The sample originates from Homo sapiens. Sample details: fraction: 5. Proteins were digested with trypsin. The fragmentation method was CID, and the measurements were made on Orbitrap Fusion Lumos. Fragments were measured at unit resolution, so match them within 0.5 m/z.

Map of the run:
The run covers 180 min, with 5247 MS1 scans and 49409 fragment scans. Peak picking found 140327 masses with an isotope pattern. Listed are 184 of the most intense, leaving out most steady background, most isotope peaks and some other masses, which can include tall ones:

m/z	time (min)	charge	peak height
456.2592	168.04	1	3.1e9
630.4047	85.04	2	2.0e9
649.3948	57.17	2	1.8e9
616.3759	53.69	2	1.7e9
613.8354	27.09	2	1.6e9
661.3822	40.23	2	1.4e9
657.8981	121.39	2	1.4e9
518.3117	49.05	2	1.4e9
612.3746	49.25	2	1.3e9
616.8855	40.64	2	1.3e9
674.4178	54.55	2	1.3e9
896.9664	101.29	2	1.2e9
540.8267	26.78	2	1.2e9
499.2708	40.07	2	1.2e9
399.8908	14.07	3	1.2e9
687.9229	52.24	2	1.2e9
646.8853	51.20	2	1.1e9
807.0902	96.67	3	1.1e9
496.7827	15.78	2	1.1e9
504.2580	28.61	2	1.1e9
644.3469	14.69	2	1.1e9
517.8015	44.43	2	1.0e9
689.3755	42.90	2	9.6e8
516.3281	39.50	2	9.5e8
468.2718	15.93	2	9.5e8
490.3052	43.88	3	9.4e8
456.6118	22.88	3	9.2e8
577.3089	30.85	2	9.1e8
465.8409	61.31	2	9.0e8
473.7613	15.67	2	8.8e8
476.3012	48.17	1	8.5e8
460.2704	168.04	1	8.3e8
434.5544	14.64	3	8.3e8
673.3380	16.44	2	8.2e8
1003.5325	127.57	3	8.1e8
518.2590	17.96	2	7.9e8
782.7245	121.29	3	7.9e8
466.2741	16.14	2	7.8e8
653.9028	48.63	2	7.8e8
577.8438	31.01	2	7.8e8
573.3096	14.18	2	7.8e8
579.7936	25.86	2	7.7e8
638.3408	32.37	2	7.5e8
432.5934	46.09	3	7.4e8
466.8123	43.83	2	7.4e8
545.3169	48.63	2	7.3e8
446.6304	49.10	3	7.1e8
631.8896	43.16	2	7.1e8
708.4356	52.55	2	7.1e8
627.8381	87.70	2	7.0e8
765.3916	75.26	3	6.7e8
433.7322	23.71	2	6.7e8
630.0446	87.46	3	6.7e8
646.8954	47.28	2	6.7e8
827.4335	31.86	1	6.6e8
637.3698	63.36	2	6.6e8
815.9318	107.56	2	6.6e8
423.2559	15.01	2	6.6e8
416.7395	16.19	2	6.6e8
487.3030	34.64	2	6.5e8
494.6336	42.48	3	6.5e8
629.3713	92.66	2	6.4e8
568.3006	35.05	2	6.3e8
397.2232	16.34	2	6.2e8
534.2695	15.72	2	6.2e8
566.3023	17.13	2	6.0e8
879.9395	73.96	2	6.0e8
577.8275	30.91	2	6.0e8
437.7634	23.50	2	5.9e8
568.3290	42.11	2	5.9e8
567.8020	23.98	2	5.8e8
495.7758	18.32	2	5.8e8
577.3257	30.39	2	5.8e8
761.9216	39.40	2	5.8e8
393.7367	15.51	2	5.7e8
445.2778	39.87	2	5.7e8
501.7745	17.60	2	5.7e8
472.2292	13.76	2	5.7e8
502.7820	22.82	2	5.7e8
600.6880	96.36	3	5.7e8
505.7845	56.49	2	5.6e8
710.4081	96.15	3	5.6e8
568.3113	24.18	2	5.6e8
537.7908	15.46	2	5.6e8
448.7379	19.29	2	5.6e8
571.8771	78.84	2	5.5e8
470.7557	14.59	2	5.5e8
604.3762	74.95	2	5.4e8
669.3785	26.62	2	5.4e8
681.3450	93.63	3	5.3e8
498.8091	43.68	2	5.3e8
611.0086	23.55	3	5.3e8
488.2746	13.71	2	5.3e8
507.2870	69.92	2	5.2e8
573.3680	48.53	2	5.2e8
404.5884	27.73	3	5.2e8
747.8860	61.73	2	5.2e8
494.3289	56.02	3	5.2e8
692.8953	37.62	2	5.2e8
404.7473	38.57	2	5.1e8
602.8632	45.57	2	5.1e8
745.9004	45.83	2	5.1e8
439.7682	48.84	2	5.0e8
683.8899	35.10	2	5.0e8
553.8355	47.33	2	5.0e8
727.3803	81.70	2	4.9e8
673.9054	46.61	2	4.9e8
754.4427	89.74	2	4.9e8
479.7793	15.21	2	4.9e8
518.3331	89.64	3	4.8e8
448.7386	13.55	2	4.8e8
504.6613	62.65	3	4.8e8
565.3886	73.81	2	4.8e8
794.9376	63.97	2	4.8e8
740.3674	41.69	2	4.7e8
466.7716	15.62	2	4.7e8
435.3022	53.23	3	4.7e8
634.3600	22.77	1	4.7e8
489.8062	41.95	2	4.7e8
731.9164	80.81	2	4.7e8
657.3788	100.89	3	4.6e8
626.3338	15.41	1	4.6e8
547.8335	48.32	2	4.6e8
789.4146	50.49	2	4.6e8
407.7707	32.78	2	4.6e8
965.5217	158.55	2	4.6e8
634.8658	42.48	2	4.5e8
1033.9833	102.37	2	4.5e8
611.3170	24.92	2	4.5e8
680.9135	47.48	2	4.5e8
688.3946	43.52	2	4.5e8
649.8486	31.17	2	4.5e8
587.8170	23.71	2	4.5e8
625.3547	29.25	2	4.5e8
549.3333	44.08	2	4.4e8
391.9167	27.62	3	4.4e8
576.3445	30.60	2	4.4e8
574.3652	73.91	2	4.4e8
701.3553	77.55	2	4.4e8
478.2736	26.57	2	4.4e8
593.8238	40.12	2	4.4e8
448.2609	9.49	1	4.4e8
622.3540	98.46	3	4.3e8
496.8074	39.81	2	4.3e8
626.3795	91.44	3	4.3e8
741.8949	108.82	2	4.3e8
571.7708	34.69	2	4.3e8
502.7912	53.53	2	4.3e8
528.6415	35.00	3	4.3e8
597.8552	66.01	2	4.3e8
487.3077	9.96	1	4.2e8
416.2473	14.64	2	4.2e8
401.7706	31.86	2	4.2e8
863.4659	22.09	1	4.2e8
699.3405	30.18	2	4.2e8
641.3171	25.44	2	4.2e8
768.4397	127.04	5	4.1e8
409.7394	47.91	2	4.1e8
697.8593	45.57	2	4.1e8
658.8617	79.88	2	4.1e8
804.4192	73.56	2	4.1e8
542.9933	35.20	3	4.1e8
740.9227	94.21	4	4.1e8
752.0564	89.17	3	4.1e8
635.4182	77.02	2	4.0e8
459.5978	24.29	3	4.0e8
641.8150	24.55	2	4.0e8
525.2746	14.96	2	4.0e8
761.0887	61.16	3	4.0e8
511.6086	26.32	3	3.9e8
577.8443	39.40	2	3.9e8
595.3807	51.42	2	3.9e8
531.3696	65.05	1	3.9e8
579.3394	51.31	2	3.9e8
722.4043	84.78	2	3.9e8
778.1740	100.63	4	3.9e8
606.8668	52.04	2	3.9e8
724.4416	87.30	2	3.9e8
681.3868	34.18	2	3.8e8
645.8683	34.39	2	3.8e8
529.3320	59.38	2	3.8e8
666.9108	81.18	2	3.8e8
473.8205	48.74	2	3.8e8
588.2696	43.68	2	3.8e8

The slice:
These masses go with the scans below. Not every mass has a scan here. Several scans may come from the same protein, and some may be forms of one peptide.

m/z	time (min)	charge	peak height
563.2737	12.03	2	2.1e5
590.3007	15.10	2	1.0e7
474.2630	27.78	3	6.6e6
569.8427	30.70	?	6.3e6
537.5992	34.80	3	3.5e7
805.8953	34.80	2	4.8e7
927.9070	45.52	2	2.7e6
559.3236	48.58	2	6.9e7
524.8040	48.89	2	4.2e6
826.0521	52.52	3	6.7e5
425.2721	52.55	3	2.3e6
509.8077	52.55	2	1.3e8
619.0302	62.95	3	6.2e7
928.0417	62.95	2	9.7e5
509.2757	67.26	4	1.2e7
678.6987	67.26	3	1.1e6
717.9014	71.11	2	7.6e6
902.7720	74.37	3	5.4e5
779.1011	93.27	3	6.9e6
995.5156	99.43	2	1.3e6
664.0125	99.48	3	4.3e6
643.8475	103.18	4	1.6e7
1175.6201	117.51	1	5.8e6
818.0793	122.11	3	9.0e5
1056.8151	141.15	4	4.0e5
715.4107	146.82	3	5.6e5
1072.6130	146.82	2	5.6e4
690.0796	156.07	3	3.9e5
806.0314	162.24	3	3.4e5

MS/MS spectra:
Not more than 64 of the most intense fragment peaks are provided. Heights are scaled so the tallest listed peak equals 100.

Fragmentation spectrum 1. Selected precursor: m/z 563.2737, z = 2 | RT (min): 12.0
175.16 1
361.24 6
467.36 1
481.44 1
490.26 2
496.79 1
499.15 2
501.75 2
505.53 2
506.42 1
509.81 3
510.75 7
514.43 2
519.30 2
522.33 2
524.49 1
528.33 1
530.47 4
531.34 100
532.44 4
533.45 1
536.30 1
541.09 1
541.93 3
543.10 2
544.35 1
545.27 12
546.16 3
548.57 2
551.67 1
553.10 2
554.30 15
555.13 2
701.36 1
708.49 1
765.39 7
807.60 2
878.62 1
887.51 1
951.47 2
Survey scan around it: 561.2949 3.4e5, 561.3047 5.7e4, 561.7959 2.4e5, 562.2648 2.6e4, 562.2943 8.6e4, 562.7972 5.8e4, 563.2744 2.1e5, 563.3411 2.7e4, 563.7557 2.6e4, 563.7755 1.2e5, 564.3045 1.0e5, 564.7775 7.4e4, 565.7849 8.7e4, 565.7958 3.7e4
Fragment assignments: {"y_3 +GER": 361.24, "b_5": 765.39, "precursor-H2O++": 554.30}
Leading candidate: (tmt)-TSM(ox)AEGER
Probability correct: 90%
Close rivals: n/a

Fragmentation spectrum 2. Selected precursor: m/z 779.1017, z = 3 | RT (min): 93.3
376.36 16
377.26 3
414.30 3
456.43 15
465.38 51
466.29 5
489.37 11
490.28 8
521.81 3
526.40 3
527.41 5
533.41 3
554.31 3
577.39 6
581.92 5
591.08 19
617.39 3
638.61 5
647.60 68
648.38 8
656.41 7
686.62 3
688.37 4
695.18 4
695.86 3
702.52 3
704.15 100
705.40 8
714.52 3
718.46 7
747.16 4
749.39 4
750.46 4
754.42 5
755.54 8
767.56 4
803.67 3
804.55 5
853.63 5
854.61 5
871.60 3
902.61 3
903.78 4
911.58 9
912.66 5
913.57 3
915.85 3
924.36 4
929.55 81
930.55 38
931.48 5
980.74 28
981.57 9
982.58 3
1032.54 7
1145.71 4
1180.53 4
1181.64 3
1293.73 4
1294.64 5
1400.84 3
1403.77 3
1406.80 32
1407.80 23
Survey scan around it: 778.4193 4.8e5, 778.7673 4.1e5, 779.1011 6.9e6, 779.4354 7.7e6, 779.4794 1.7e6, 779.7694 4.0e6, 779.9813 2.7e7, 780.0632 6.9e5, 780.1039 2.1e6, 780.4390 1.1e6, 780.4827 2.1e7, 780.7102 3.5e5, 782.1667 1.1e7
Fragment assignments: {"y_1 +K(tmt)": 376.36, "y_2 +I": 489.37, "y_3 +Q": 617.39, "y_4 +T": 718.46, "y_6 +PN": 929.55, "y_6++": 465.38, "y_7++ +I": 521.81, "y_10++ +TDL": 686.62, "b_4": 749.39, "b_8": 1180.53, "b_8++": 591.08, "b_9 +L": 1293.73, "b_9++": 647.60, "b_10 +I": 1406.80, "b_10++": 704.15, "b_15++": 980.74, "y_6-H2O": 911.58, "y_6-H2O++": 456.43, "y_1 13C": 377.26, "y_6-H2O 13C": 912.66, "y_6 13C": 930.55, "b_8 13C": 1181.64, "b_10 13C": 1407.80}
Leading candidate: (tmt)-YQEVTNTDLIPNTQIK(tmt)
Probability correct: 99%
Close rivals: n/a

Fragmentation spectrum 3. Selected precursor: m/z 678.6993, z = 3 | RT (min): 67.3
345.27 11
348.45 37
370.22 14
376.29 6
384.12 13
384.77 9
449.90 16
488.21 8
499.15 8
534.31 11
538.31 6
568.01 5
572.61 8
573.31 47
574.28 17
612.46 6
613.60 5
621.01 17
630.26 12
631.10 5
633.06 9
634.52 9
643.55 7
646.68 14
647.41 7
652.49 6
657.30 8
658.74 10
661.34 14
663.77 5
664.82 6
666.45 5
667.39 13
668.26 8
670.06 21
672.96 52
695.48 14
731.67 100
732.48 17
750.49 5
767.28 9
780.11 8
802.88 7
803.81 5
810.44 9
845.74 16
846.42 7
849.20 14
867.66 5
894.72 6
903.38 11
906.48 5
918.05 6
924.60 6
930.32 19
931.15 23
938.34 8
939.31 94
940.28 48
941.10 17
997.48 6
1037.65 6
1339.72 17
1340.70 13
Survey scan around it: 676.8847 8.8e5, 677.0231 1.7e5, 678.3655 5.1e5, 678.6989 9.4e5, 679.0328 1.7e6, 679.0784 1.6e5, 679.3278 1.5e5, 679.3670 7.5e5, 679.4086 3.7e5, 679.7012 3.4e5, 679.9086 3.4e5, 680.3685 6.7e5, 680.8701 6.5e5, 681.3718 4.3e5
Fragment assignments: {"y_3 +K(tmt)YR": 695.48, "y_3++": 348.45, "y_4 +D": 810.44, "y_6 +NL": 1037.65, "y_8++ +MV": 634.52, "y_10++ +GH": 731.67, "y_10+++": 488.21, "y_12++ +ID": 845.74, "b_1 +(tmt)-D": 345.27, "b_3 +ID": 573.31, "b_4 +G": 630.26, "b_5 +H": 767.28, "b_5++": 384.12, "b_6++ +M": 449.90, "b_7 +V": 997.48, "b_7++": 499.15, "b_10 +NLD": 1339.72, "b_11++ +K(tmt)": 849.20, "b_12++ +Y": 930.32, "b_12+++": 621.01, "y_5-NH3": 906.48, "y_11-H2O++": 780.11, "b_4-H2O": 612.46, "b_10-H2O++": 661.34, "precursor-H2O+++": 672.96, "b_3 13C": 574.28, "b_4 13C": 631.10, "b_10 13C": 1340.70}
Leading candidate: (tmt)-DIDGHMVNLDK(tmt)YR
Probability correct: 99%
Close rivals: n/a

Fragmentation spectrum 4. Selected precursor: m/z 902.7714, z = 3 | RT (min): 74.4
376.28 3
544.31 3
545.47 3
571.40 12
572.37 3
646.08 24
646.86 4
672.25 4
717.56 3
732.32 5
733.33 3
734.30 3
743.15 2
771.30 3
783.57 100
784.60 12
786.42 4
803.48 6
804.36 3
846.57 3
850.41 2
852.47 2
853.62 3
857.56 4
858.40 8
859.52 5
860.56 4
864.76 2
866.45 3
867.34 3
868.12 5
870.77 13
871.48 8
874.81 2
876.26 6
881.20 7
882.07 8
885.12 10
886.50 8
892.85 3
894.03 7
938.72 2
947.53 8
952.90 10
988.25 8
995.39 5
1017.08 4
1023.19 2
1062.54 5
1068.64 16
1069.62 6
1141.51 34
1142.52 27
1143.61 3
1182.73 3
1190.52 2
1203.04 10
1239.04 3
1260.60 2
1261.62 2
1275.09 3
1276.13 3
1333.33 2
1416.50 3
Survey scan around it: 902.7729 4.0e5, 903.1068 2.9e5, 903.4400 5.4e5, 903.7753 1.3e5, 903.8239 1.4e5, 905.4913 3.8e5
Fragment assignments: {"y_7": 732.32, "y_8 +A": 803.48, "y_12": 1141.51, "y_14 +C(cam)D": 1416.50, "y_16++ +C(cam)D": 846.57, "y_18++ +SK(tmt)": 1068.64, "y_20++ +LD": 1182.73, "b_7++": 646.08, "b_9++ +C(cam)D": 783.57, "b_13++": 952.90, "b_14++ +A": 988.25, "b_18++": 1203.04, "b_11-H2O++": 858.40, "b_3 or y_12++": 571.40, "y_8 13C": 804.36, "y_12 13C": 1142.52}
Leading candidate: (tmt)-LLDSK(tmt)C(cam)DC(cam)DPAGIAGPC(cam)DAGR
Probability correct: 90%
Close rivals: n/a

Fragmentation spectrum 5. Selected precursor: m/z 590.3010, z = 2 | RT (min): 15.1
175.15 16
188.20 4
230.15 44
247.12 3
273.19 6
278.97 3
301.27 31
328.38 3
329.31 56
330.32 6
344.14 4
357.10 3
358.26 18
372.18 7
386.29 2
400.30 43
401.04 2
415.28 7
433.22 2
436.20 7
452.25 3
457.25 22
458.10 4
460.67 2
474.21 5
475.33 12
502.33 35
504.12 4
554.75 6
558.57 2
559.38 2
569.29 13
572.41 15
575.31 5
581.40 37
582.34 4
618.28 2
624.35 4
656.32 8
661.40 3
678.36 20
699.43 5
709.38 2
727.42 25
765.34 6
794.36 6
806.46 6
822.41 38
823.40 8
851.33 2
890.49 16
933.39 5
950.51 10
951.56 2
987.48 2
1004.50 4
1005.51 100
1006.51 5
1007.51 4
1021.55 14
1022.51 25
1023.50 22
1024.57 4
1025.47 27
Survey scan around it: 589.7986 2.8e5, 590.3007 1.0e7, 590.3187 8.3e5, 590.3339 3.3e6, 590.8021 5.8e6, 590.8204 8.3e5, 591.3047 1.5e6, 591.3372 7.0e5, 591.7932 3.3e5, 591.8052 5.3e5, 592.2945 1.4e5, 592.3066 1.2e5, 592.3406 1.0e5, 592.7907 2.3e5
Fragment assignments: {"y_1 +R": 175.15, "y_6": 678.36, "y_7 +S": 765.34, "y_8 +G": 822.41, "b_1 +(tmt)-Q": 358.26, "b_2 +G": 415.28, "b_3 +S": 502.33, "b_5 +PG": 656.32, "b_6 +A": 727.42, "b_7 +Y": 890.49, "b_8 +D": 1005.51, "y_2-NH3": 273.19, "y_3-NH3": 436.20, "y_6-NH3": 661.40, "b_6-H2O": 709.38, "b_8-H2O": 987.48, "a_6": 699.43, "y_8 13C": 823.40, "b_8 13C": 1006.51}
Leading candidate: (tmt)-QGSPGAYDR
Probability correct: 99%
Close rivals: n/a

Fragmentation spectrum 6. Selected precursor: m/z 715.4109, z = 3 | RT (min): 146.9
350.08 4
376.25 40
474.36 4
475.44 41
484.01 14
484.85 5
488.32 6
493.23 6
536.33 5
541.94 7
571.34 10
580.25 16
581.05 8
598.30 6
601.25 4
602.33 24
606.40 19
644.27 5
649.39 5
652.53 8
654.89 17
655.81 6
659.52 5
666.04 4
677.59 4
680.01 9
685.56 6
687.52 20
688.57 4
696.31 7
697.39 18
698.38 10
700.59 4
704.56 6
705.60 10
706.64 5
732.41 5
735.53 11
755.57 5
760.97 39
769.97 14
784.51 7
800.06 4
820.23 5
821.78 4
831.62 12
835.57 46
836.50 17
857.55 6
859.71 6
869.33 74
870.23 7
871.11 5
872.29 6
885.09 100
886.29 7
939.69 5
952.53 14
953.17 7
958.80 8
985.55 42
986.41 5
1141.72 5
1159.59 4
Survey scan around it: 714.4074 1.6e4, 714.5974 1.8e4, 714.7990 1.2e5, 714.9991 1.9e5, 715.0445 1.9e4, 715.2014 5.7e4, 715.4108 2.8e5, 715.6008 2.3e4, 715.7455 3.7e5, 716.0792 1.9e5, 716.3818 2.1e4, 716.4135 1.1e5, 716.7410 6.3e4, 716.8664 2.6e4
Fragment assignments: {"y_1 +K(tmt)": 376.25, "y_2 +V": 475.44, "y_3 +M": 606.40, "y_4 +E": 735.53, "y_5 +T": 836.50, "y_8++ +PLL": 580.25, "b_7": 985.55, "b_8++ +P": 541.94, "b_10++ +LL": 654.89, "b_11++ +T": 705.60, "b_12++ +E": 769.97, "b_13++ +M": 835.57, "b_14++ +V": 885.09, "y_8-H2O": 1141.72, "y_8-H2O++": 571.34, "b_12-H2O++": 760.97, "b_7 13C": 986.41}
Leading candidate: (tmt)-WTSNPGLPLLTEMVK(tmt)
Probability correct: 99%
Close rivals: n/a

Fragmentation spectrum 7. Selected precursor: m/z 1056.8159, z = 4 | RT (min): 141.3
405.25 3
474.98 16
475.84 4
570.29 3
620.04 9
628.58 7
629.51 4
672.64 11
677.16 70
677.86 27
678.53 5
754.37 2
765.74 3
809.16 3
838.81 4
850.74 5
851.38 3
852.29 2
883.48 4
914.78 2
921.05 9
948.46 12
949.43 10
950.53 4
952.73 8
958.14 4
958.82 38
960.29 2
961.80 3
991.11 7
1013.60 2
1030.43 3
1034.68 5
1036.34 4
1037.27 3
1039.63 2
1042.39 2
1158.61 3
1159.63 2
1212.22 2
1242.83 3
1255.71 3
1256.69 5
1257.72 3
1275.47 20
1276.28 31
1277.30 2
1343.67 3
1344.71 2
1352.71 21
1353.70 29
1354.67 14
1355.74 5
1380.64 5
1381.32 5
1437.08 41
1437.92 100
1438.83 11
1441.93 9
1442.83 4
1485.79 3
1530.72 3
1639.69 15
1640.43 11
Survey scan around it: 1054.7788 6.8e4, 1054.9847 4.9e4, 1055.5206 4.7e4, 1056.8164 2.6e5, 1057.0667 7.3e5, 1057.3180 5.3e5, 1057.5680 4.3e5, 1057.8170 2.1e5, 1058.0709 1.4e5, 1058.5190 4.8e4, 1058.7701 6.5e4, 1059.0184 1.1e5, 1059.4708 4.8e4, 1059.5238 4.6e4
Fragment assignments: {"y_6": 570.29, "y_8 +PS": 754.37, "y_9 +P": 851.38, "y_10 +P": 948.46, "y_10++": 474.98, "y_12 +PL": 1158.61, "y_13 +P": 1255.71, "y_14 +P": 1352.71, "y_14++": 677.16, "b_8": 1042.39, "b_10 +TL": 1256.69, "b_11 +S": 1343.67, "b_11++": 672.64, "b_23++": 1275.47, "b_26++ +PLL": 1437.08, "y_33-H2O++ or y_33-NH3++": 1639.69, "y_9 13C": 852.29, "y_12 13C": 1159.63, "b_10 13C": 1257.72, "b_11 13C": 1344.71}
Leading candidate: (tmt)-LEVSVDGLTLSPDPEERPGAEGAPLLPPPLPPPSPPGSGR
Probability correct: 90%
Close rivals: n/a

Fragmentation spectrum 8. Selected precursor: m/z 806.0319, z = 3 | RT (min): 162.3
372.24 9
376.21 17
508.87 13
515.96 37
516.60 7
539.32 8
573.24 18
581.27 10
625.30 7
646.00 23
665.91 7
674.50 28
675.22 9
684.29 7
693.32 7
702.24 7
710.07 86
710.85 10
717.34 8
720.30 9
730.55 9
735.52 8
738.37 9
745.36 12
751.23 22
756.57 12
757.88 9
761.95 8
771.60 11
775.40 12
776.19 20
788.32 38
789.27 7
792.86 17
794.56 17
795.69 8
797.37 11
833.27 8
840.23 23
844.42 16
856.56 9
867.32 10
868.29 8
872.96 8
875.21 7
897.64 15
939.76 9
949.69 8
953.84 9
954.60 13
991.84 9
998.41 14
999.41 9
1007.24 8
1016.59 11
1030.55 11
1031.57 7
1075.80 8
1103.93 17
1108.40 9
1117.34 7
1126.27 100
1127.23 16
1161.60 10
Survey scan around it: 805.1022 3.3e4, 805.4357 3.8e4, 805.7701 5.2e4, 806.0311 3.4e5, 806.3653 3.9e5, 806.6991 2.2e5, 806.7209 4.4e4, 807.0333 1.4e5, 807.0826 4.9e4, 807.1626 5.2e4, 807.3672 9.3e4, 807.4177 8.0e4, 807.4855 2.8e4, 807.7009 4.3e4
Fragment assignments: {"y_6": 738.37, "y_7 +E": 867.32, "y_8 +M": 998.41, "b_2 +(tmt)-AA": 372.24, "b_5 +PFN": 730.55, "b_6 +N": 844.42, "b_7 +W": 1030.55, "b_7++": 515.96, "b_8 +M": 1161.60, "b_9++ +E": 646.00, "b_10++ +G": 674.50, "b_11++ +A": 710.07, "b_12++ +M": 775.40, "b_13++ +E": 840.23, "b_14++ +D": 897.64, "b_15++ +L": 953.84, "b_17++ +QD": 1075.80, "y_6-H2O": 720.30, "b_18++ or y_10": 1126.27, "y_8 13C": 999.41, "b_7 13C": 1031.57}
Leading candidate: (tmt)-AAPFNNWMEGAMEDLQDTF
Probability correct: 99%
Close rivals: n/a

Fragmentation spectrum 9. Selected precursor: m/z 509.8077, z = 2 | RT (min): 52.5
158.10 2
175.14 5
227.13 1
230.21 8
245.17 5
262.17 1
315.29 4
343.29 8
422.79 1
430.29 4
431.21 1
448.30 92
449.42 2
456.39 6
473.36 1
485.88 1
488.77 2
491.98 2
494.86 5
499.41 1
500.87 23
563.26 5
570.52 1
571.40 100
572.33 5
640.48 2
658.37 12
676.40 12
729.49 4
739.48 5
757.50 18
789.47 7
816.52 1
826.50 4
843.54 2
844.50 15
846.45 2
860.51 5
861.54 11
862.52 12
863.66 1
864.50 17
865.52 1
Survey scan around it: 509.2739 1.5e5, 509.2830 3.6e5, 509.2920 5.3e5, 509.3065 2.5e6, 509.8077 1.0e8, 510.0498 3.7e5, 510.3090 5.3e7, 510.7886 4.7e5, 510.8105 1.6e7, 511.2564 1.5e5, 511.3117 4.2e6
Fragment assignments: {"y_1 +R": 175.14, "y_2 +S": 262.17, "y_4 +SV": 448.30, "y_5 +D": 563.26, "y_6 +L": 676.40, "b_2 +(tmt)-LL": 456.39, "b_3 +D": 571.40, "b_5 +SV": 757.50, "b_6 +S": 844.50, "y_1-NH3": 158.10, "y_2-NH3": 245.17, "y_4-H2O": 430.29, "b_4-H2O": 640.48, "b_5-H2O": 739.48, "b_6-H2O": 826.50, "a_1": 315.29, "a_5": 729.49, "b_4 or y_6-H2O": 658.37, "precursor-H2O++": 500.87, "y_4 13C": 449.42, "b_3 13C": 572.33}
Leading candidate: (tmt)-LLDSVSR
Probability correct: 99%
Close rivals: n/a

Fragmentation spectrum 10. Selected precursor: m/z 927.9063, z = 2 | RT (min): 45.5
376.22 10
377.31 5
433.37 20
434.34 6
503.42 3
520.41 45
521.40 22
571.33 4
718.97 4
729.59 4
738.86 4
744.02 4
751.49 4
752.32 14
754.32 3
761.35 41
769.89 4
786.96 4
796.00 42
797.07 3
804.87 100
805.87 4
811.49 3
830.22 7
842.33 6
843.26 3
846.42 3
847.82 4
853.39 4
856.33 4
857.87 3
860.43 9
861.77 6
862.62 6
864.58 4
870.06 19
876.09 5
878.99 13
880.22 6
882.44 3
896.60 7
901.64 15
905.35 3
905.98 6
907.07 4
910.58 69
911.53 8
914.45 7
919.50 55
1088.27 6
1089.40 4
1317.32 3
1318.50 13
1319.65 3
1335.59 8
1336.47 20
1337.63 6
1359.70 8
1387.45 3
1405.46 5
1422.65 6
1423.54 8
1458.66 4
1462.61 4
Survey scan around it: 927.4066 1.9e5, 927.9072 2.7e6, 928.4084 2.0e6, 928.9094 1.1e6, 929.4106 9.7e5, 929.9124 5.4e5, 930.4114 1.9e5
Fragment assignments: no assignments
Leading candidate: no reliable match

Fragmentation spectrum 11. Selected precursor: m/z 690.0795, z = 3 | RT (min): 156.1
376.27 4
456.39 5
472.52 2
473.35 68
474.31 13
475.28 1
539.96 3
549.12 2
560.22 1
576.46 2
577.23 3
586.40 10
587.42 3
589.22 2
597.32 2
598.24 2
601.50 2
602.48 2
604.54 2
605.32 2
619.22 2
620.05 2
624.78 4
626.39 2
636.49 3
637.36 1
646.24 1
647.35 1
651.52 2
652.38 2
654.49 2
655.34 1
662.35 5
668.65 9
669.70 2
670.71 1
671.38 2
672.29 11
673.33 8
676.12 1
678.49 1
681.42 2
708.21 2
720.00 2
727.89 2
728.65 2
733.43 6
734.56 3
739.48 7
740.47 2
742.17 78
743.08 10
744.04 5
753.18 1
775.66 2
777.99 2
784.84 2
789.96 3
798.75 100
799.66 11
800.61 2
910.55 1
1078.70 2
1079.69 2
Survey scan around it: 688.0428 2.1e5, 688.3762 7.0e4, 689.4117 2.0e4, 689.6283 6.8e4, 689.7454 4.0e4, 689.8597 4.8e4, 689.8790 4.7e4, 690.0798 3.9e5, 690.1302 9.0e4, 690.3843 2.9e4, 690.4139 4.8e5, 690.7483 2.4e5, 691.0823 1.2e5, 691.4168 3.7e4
Fragment assignments: {"y_1 +K(tmt)": 376.27, "y_2 +P": 473.35, "y_3 +I": 586.40, "y_4 +F": 733.43, "b_2 +(tmt)-LI": 456.39, "b_4 +PW": 739.48, "b_7 +PLE": 1078.70, "b_7++": 539.96, "b_8++ +E": 604.54, "b_9++ +Q": 668.65, "b_10++ +F": 742.17, "b_11++ +I": 798.75, "y_2 13C": 474.31, "y_3 13C": 587.42, "y_4 13C": 734.56, "b_4 13C": 740.47, "b_7 13C": 1079.69}
Leading candidate: (tmt)-LIPWPLEEQFIPK(tmt)
Probability correct: 99%
Close rivals: n/a

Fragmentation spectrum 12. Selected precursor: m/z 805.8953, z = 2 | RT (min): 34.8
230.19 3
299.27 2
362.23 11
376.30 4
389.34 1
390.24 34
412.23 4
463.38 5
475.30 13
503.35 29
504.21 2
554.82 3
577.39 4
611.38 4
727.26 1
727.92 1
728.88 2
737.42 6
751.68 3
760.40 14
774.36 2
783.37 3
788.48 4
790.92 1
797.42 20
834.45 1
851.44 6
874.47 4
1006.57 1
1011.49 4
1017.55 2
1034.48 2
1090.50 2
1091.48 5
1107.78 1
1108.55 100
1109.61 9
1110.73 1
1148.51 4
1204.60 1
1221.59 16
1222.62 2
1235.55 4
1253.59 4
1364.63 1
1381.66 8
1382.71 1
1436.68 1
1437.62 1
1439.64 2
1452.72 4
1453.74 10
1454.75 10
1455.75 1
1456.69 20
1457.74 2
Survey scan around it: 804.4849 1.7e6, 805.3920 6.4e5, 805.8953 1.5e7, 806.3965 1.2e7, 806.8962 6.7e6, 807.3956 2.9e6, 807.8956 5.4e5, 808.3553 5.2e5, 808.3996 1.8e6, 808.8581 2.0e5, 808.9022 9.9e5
Fragment assignments: {"y_1 +K(tmt)": 376.30, "y_2 +S": 463.38, "y_3 +N": 577.39, "y_4 +C(cam)": 737.42, "y_5 +N": 851.44, "y_6 +C(cam)": 1011.49, "y_7 +P": 1108.55, "y_7++": 554.82, "y_8 +L": 1221.59, "y_8++": 611.38, "b_1 +(tmt)-C(cam)": 390.24, "b_2 +L": 503.35, "b_4 +PC(cam)": 760.40, "b_5 +N": 874.47, "b_6 +C(cam)": 1034.48, "b_7 +N": 1148.51, "b_8 +S": 1235.55, "y_7-H2O": 1090.50, "y_7-NH3": 1091.48, "a_1": 362.23, "a_2": 475.30, "b_2 13C": 504.21, "y_7 13C": 1109.61, "y_8 13C": 1222.62}
Leading candidate: (tmt)-C(cam)LPC(cam)NC(cam)NSK(tmt)
Probability correct: 99%
Close rivals: n/a

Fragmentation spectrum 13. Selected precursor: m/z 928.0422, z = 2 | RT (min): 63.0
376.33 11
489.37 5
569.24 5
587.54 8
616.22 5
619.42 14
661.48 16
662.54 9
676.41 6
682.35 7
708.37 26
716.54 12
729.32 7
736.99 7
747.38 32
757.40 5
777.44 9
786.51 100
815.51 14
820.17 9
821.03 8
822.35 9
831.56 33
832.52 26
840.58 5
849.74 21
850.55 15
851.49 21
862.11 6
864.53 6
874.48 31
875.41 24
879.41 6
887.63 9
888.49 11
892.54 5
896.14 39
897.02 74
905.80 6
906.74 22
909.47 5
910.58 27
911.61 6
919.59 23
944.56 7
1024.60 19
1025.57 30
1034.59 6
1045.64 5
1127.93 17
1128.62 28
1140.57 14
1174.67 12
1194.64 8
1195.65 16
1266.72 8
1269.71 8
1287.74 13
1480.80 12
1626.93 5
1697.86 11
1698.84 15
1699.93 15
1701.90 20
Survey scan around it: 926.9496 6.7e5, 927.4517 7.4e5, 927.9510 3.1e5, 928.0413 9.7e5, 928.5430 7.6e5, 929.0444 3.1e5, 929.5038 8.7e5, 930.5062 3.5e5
Fragment assignments: {"y_1 +K(tmt)": 376.33, "y_2 +L": 489.37, "y_4 +AT": 661.48, "y_7 +FSE": 1024.60, "b_1 +(tmt)-K(tmt)": 587.54, "b_2 +E": 716.54, "b_3 +D": 831.56, "b_6 +FSE": 1194.64}
Leading candidate: (tmt)-K(tmt)EDFSEATLK(tmt)
Probability correct: 90%
Close rivals: n/a

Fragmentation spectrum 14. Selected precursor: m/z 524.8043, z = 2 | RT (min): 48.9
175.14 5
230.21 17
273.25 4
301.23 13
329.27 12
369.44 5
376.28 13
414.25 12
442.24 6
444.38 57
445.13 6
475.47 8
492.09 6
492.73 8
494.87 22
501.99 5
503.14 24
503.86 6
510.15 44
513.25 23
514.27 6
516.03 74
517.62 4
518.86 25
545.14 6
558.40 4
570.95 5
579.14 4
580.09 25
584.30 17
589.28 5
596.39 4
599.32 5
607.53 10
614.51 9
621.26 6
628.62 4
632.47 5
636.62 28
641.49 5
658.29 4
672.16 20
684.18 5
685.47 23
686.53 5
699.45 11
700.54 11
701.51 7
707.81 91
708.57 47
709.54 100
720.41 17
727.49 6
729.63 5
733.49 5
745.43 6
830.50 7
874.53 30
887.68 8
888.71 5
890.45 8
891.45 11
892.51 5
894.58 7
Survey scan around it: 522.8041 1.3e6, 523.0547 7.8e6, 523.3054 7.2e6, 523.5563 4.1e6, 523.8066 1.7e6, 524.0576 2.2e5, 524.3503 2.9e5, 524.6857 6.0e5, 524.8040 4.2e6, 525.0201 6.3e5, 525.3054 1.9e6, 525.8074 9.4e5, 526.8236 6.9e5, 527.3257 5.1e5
Fragment assignments: {"y_1 +R": 175.14, "y_5": 607.53, "y_6 +L": 720.41, "b_1 +(tmt)-V": 329.27, "b_2 +L": 442.24, "b_3 +A": 513.25, "b_4 +T": 614.51, "b_5 +M": 745.43, "b_6 +E": 874.53, "y_5-H2O": 589.28, "b_4-H2O": 596.39, "b_5-H2O": 727.49, "a_1": 301.23, "a_2": 414.25, "precursor-H2O++": 516.03, "b_3 13C": 514.27}
Leading candidate: (tmt)-VLATMER
Probability correct: 98%
Close rivals: n/a

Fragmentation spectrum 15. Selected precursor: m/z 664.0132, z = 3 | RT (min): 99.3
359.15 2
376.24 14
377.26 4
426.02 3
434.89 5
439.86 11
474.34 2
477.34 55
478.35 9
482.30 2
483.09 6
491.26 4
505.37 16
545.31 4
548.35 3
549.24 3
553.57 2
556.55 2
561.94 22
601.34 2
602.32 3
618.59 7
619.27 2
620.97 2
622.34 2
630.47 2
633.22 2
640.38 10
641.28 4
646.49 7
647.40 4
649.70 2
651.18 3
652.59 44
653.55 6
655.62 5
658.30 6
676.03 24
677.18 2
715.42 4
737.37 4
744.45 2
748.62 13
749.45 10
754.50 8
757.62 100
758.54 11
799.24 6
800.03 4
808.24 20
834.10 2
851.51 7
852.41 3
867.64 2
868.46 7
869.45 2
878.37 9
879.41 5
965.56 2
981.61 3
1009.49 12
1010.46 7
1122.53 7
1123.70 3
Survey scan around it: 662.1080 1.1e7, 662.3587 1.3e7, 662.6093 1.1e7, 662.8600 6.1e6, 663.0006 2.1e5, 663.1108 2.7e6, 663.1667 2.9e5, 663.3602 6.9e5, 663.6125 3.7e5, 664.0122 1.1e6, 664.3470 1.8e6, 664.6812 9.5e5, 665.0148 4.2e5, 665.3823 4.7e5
Fragment assignments: {"y_1 +K(tmt)": 376.24, "y_2 +T": 477.34, "y_3 +Y": 640.38, "y_4 +N": 754.50, "y_5 +N": 868.46, "y_6 +L": 981.61, "y_6++": 491.26, "b_3 +(tmt)-NAW": 601.34, "b_4 +N": 715.42, "b_5 +Y": 878.37, "b_5++": 439.86, "b_6 +M": 1009.49, "b_6++": 505.37, "b_7 +L": 1122.53, "b_7++": 561.94, "b_9++ +NN": 676.03, "b_10++ +Y": 757.62, "b_11++ +T": 808.24, "y_4-NH3": 737.37, "b_10-H2O++": 748.62, "y_1 13C": 377.26, "y_2 13C": 478.35, "y_3 13C": 641.28, "y_5 13C": 869.45, "b_5 13C": 879.41, "b_6 13C": 1010.46, "b_7 13C": 1123.70}
Leading candidate: (tmt)-NAWNYMLNNYTK(tmt)
Probability correct: 99%
Close rivals: n/a

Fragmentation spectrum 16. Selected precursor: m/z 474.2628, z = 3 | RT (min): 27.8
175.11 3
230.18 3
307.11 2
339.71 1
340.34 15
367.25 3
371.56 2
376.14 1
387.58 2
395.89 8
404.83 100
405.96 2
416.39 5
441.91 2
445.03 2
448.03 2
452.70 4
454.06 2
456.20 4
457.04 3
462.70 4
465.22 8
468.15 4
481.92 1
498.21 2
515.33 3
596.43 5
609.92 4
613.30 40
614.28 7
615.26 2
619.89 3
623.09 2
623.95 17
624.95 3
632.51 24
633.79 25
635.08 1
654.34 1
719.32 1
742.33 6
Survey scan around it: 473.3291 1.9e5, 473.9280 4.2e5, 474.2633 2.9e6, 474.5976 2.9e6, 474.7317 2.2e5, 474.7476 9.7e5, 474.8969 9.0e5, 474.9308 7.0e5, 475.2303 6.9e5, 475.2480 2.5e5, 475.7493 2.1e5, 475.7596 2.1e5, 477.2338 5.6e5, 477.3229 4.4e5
Fragment assignments: {"y_1 +R": 175.11, "y_3++ +FK(tmt)": 340.34, "y_4++ +E": 404.83, "b_1 +(tmt)-H": 367.25, "b_3 +MD": 613.30, "b_3++": 307.11, "b_4 +E": 742.33, "b_6++ +FK(tmt)": 623.95, "y_2-NH3": 515.33, "y_4-H2O++": 395.89, "b_3 13C": 614.28}
Leading candidate: (tmt)-HMDEFK(tmt)R
Probability correct: 95%
Close rivals: n/a

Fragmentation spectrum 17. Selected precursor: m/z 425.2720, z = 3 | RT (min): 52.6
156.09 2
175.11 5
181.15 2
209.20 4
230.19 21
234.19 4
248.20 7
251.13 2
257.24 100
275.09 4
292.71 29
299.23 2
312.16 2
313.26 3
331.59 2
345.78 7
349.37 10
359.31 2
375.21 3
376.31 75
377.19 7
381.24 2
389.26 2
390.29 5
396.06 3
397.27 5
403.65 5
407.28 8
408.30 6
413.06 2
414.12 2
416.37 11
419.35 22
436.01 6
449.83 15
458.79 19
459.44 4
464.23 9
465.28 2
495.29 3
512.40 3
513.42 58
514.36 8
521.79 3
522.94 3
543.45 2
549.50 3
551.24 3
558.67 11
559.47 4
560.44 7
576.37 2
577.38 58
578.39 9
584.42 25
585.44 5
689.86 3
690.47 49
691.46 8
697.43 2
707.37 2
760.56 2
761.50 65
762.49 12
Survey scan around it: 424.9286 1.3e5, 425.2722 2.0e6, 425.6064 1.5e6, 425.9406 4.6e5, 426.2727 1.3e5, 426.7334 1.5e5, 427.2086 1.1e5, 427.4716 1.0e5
Fragment assignments: {"y_1 +K(tmt)": 376.31, "y_2 +H": 513.42, "y_2++": 257.24, "y_3 +A": 584.42, "y_3++": 292.71, "y_4 +L": 697.43, "y_4++": 349.37, "b_2 +(tmt)-AY": 464.23, "b_3 +I": 577.38, "b_4 +L": 690.47, "b_4++": 345.78, "b_5 +A": 761.50, "b_5++": 381.24, "b_6++ +H": 449.83, "precursor-H2O+++": 419.35, "y_1 13C": 377.19, "b_2 13C": 465.28, "y_2 13C": 514.36, "b_3 13C": 578.39, "y_3 13C": 585.44, "b_4 13C": 691.46, "b_5 13C": 762.49}
Leading candidate: (tmt)-AYILAHK(tmt)
Probability correct: 99%
Close rivals: n/a

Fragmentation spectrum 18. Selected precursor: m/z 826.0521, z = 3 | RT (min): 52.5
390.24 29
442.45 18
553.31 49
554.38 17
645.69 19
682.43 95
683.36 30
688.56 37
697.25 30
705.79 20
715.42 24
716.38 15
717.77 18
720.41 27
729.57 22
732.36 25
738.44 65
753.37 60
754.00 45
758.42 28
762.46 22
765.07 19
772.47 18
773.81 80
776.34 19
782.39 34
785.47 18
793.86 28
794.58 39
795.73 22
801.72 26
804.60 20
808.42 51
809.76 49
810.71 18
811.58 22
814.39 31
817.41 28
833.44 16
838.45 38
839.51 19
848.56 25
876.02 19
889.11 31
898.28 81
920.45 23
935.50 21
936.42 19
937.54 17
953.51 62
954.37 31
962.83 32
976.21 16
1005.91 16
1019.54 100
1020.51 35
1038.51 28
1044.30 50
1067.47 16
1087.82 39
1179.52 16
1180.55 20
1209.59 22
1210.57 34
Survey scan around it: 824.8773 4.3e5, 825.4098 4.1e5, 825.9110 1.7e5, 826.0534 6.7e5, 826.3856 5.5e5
Fragment assignments: {"y_3 +SQR": 390.24, "y_4 +Y": 553.31, "y_5 +E": 682.43, "y_7 +GV": 838.45, "y_8 +D": 953.51, "y_11 +GSL": 1210.57, "y_13++ +C(cam)S": 729.57, "b_5": 732.36, "b_6 +T": 833.44, "b_7 +S": 920.45, "b_8 +V": 1019.54, "b_9 +C(cam)": 1179.52, "b_12++ +SGS": 705.79, "b_13++ +L": 762.46, "b_15++ +DG": 848.56, "b_16++ +V": 898.28, "b_17++ +E": 962.83, "b_18++ +Y": 1044.30, "b_19++ +S": 1087.82, "y_8-H2O": 935.50, "b_5-NH3": 715.42, "b_13-H2O++": 753.37, "b_16-H2O++": 889.11, "y_4 13C": 554.38, "y_5 13C": 683.36, "y_7 13C": 839.51, "y_8 13C": 954.37, "b_8 13C": 1020.51}
Leading candidate: (tmt)-ASQSETSVC(cam)SGSLDGVEYSQR
Probability correct: 99%
Close rivals: n/a

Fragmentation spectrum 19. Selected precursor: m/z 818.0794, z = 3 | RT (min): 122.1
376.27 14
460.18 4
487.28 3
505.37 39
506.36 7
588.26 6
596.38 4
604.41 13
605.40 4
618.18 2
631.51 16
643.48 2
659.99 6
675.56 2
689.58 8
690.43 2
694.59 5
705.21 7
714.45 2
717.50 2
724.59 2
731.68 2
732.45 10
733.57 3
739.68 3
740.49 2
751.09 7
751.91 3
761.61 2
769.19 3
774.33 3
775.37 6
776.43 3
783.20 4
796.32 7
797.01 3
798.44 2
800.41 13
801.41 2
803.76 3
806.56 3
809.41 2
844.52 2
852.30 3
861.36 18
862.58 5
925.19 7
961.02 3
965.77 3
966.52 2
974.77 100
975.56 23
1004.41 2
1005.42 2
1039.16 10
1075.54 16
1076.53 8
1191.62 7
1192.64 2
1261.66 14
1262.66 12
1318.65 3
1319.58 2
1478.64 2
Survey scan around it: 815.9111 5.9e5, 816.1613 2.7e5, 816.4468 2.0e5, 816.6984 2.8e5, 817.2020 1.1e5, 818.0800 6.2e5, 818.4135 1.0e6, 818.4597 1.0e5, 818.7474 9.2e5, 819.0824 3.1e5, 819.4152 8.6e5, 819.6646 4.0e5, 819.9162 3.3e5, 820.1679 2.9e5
Fragment assignments: {"y_1 +K(tmt)": 376.27, "y_2 +E": 505.37, "y_3 +V": 604.41, "y_4 +Q": 732.45, "y_8": 1191.62, "y_8++": 596.38, "y_9++ +W": 689.58, "b_2 +(tmt)-MV": 460.18, "b_5 +SDI": 775.37, "b_7 +NN(deam)": 1004.41, "b_8 +A": 1075.54, "b_9 +W": 1261.66, "b_9++": 631.51, "b_10 +G": 1318.65, "b_10++": 659.99, "b_11 +C(cam)": 1478.64, "b_16++": 1039.16, "y_2-H2O": 487.28, "y_4-H2O": 714.45, "y_5 or b_13++": 861.36, "b_15++ or y_6": 974.77, "y_2 13C": 506.36, "y_3 13C": 605.40, "y_4 13C": 733.57, "b_5 13C": 776.43, "b_8 13C": 1076.53, "y_8 13C": 1192.64, "b_9 13C": 1262.66, "b_10 13C": 1319.58}
Leading candidate: (tmt)-MVSDINN(deam)AWGC(cam)LEQVEK(tmt)
Probability correct: 55%
Close rivals: (tmt)-MVSDIN(deam)NAWGC(cam)LEQVEK(tmt) - 40%
Positional isomers that this scan does not fully resolve.

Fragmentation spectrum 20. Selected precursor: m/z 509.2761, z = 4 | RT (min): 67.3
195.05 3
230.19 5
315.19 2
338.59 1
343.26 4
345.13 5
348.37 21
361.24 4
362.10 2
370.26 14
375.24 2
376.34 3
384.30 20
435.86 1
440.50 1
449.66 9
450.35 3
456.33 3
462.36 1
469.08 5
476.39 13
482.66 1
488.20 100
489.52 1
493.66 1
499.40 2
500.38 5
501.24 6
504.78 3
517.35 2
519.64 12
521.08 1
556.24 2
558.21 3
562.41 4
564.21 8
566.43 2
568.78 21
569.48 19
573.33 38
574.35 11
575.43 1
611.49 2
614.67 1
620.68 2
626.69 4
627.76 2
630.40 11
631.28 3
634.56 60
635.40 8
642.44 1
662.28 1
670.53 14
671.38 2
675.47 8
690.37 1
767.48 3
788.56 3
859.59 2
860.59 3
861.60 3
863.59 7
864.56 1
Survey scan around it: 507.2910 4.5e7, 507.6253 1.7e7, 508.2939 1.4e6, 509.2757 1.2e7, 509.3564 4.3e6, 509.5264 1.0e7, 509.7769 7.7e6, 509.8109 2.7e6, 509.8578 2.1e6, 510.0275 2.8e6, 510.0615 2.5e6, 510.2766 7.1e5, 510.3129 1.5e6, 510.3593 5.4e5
Same neutral mass as scan 3, in a different charge state and at about the same time. Recurring here: scan 3's b_4, b_5, b_5++, b_6++, b_7++, y_3++, y_8++ and y_10+++.
Fragment assignments: {"y_3++ +K(tmt)YR": 348.37, "y_6++ +NLD": 519.64, "y_7++ +V": 568.78, "y_8++ +M": 634.56, "y_10+++ +GH": 488.20, "y_12+++ +ID": 564.21, "b_1 +(tmt)-D": 345.13, "b_3 +ID": 573.33, "b_4 +G": 630.40, "b_5 +H": 767.48, "b_5++": 384.30, "b_6++ +M": 449.66, "b_7++ +V": 499.40, "b_10++ +NLD": 670.53, "b_3 13C": 574.35, "b_4 13C": 631.28}
Leading candidate: (tmt)-DIDGHMVNLDK(tmt)YR
Probability correct: 99%
Close rivals: n/a

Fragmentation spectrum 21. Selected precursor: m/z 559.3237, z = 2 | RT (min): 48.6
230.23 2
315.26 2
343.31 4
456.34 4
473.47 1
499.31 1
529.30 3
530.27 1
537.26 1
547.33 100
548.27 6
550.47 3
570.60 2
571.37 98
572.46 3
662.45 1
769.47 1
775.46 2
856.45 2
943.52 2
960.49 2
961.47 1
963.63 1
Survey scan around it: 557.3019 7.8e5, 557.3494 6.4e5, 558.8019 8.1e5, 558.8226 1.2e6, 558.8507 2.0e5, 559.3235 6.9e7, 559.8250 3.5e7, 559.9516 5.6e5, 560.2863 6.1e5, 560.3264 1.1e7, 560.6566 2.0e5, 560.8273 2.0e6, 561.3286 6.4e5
Fragment assignments: {"y_5": 547.33, "y_7 +LD": 775.46, "b_1 +(tmt)-L": 343.31, "b_2 +L": 456.34, "b_3 +D": 571.37, "b_5 +PT": 769.47, "b_7 +SS": 943.52, "y_5-H2O": 529.30, "a_1": 315.26, "precursor-H2O++": 550.47, "y_5 13C": 548.27, "b_3 13C": 572.46}
Leading candidate: (tmt)-LLDPTSSR
Probability correct: 99%
Close rivals: n/a

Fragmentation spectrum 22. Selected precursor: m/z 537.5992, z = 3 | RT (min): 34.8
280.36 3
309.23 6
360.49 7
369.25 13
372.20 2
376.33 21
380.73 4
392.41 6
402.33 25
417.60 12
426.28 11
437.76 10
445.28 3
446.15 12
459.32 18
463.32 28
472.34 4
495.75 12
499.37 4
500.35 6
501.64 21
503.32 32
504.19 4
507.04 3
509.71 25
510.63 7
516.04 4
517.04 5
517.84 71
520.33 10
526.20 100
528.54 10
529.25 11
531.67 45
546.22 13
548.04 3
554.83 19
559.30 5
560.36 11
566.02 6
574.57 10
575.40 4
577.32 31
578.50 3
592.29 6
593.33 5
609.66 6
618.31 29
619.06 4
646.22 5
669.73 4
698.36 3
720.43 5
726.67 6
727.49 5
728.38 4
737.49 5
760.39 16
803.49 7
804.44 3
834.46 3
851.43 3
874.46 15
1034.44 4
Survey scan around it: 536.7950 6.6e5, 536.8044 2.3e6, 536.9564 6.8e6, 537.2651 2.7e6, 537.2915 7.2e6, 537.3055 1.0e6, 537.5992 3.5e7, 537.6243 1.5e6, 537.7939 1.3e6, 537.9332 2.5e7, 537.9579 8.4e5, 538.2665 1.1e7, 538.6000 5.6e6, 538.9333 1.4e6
The same neutral mass as scan 12, at another charge and at about the same time. Shared peaks include scan 12's b_5, b_6, y_1, y_2, y_3, y_4, y_5 and y_7++.
Fragment assignments: {"y_1 +K(tmt)": 376.33, "y_2 +S": 463.32, "y_3 +N": 577.32, "y_4 +C(cam)": 737.49, "y_4++": 369.25, "y_5 +N": 851.43, "y_5++": 426.28, "y_7++ +PC(cam)": 554.83, "b_2 +(tmt)-C(cam)L": 503.32, "b_4 +PC(cam)": 760.39, "b_4++": 380.73, "b_5 +N": 874.46, "b_5++": 437.76, "b_6 +C(cam)": 1034.44, "b_6++": 517.84, "b_7++ +N": 574.57, "b_8++ +S": 618.31, "y_2-H2O": 445.28, "y_3-NH3": 560.36, "y_4-NH3": 720.43, "y_5-NH3": 834.46, "precursor-H2O+++": 531.67, "b_2 13C": 504.19, "y_3 13C": 578.50}
Leading candidate: (tmt)-C(cam)LPC(cam)NC(cam)NSK(tmt)
Probability correct: 99%
Close rivals: n/a

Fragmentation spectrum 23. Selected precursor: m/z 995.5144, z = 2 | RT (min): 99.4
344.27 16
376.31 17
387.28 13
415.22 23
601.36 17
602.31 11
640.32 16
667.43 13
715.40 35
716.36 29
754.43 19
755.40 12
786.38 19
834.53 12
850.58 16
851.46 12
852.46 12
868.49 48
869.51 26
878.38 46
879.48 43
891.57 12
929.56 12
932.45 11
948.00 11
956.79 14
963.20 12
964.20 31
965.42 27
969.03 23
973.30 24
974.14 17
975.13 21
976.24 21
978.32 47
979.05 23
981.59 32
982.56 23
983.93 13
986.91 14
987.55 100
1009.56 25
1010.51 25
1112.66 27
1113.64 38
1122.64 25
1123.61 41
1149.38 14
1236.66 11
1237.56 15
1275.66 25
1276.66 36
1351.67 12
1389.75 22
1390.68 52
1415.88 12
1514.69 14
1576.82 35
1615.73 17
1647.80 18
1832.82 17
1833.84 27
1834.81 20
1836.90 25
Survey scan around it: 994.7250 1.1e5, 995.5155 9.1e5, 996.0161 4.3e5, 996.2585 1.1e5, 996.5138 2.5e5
Same neutral mass as scan 15, in a different charge state and at about the same time. The peaks in common include scan 15's b_5, b_6, b_7, y_1, y_3, y_4, y_5 and y_6.
Fragment assignments: {"y_1 +K(tmt)": 376.31, "y_3 +YT": 640.32, "y_4 +N": 754.43, "y_5 +N": 868.49, "y_6 +L": 981.59, "y_7 +M": 1112.66, "y_8 +Y": 1275.66, "y_9 +N": 1389.75, "b_1 +(tmt)-N": 344.27, "b_2 +A": 415.22, "b_3 +W": 601.36, "b_4 +N": 715.40, "b_5 +Y": 878.38, "b_6 +M": 1009.56, "b_7 +L": 1122.64, "b_8 +N": 1236.66, "a_2": 387.28, "y_5-H2O or a_5": 850.58, "y_4 13C": 755.40, "y_5 13C": 869.51, "y_6 13C": 982.56}
Leading candidate: (tmt)-NAWNYMLNNYTK(tmt)
Probability correct: 99%
Close rivals: n/a

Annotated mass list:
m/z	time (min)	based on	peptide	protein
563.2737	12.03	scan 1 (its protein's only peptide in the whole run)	(tmt)-TSM(ox)AEGER	POLR1D (rests on one peptide)
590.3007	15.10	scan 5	(tmt)-QGSPGAYDR	WWP2
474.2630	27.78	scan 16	(tmt)-HMDEFK(tmt)R	LAMC2
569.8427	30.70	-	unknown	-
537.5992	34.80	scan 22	(tmt)-C(cam)LPC(cam)NC(cam)NSK(tmt)	LAMC2
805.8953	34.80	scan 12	(tmt)-C(cam)LPC(cam)NC(cam)NSK(tmt)	LAMC2
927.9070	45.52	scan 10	unknown	-
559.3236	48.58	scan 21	(tmt)-LLDPTSSR	MOGS
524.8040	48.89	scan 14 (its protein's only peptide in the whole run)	(tmt)-VLATMER	CTNNAL1 (rests on one peptide)
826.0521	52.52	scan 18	(tmt)-ASQSETSVC(cam)SGSLDGVEYSQR	TAF1B
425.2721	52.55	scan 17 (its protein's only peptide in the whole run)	(tmt)-AYILAHK(tmt)	NME6 (rests on one peptide)
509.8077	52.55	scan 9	(tmt)-LLDSVSR	LAMC2
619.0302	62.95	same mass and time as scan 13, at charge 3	(tmt)-K(tmt)EDFSEATLK(tmt)	TP53I3
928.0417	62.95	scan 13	(tmt)-K(tmt)EDFSEATLK(tmt)	TP53I3
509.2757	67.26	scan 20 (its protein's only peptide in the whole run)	(tmt)-DIDGHMVNLDK(tmt)YR	GPX4 (rests on one peptide)
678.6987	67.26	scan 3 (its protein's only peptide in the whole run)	(tmt)-DIDGHMVNLDK(tmt)YR	GPX4 (rests on one peptide)
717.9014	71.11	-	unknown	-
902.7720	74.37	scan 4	(tmt)-LLDSK(tmt)C(cam)DC(cam)DPAGIAGPC(cam)DAGR	LAMC2
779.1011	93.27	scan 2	(tmt)-YQEVTNTDLIPNTQIK(tmt)	TAF1B
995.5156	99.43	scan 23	(tmt)-NAWNYMLNNYTK(tmt)	MSMO1
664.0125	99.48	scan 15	(tmt)-NAWNYMLNNYTK(tmt)	MSMO1
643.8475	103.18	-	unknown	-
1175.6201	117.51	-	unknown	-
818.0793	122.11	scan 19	(tmt)-MVSDINN(deam)AWGC(cam)LEQVEK(tmt) (site uncertain)	ACTN1
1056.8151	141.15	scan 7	(tmt)-LEVSVDGLTLSPDPEERPGAEGAPLLPPPLPPPSPPGSGR	ACBD3
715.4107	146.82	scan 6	(tmt)-WTSNPGLPLLTEMVK(tmt)	MOGS
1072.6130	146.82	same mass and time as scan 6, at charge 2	(tmt)-WTSNPGLPLLTEMVK(tmt)	MOGS
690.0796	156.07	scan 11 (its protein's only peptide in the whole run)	(tmt)-LIPWPLEEQFIPK(tmt)	WSB2 (rests on one peptide)
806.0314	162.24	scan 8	(tmt)-AAPFNNWMEGAMEDLQDTF	ACTN1

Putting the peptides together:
- Scans 2 and 18: 2 peptides of TATA box-binding protein-associated factor RNA polymerase I subunit B (TAF1B, Q53T94). These scans cover residues 41-56 and 181-201 of its 588 residues.
- Scans 4, 9, 12, 16 and 22: 4 peptides of Laminin subunit gamma-2 (LAMC2, Q13753). These scans cover residues 81-89, 134-154, 851-857 and 888-894 of its 1193 residues.
- Scans 6 and 21: 2 peptides of Mannosyl-oligosaccharide glucosidase (MOGS, Q13724). These scans cover residues 264-278 and 701-708 of its 837 residues.
- Scans 8 and 19: 2 peptides of Alpha-actinin-1 (ACTN1, P12814). These scans cover residues 360-376 and 518-536 of its 892 residues.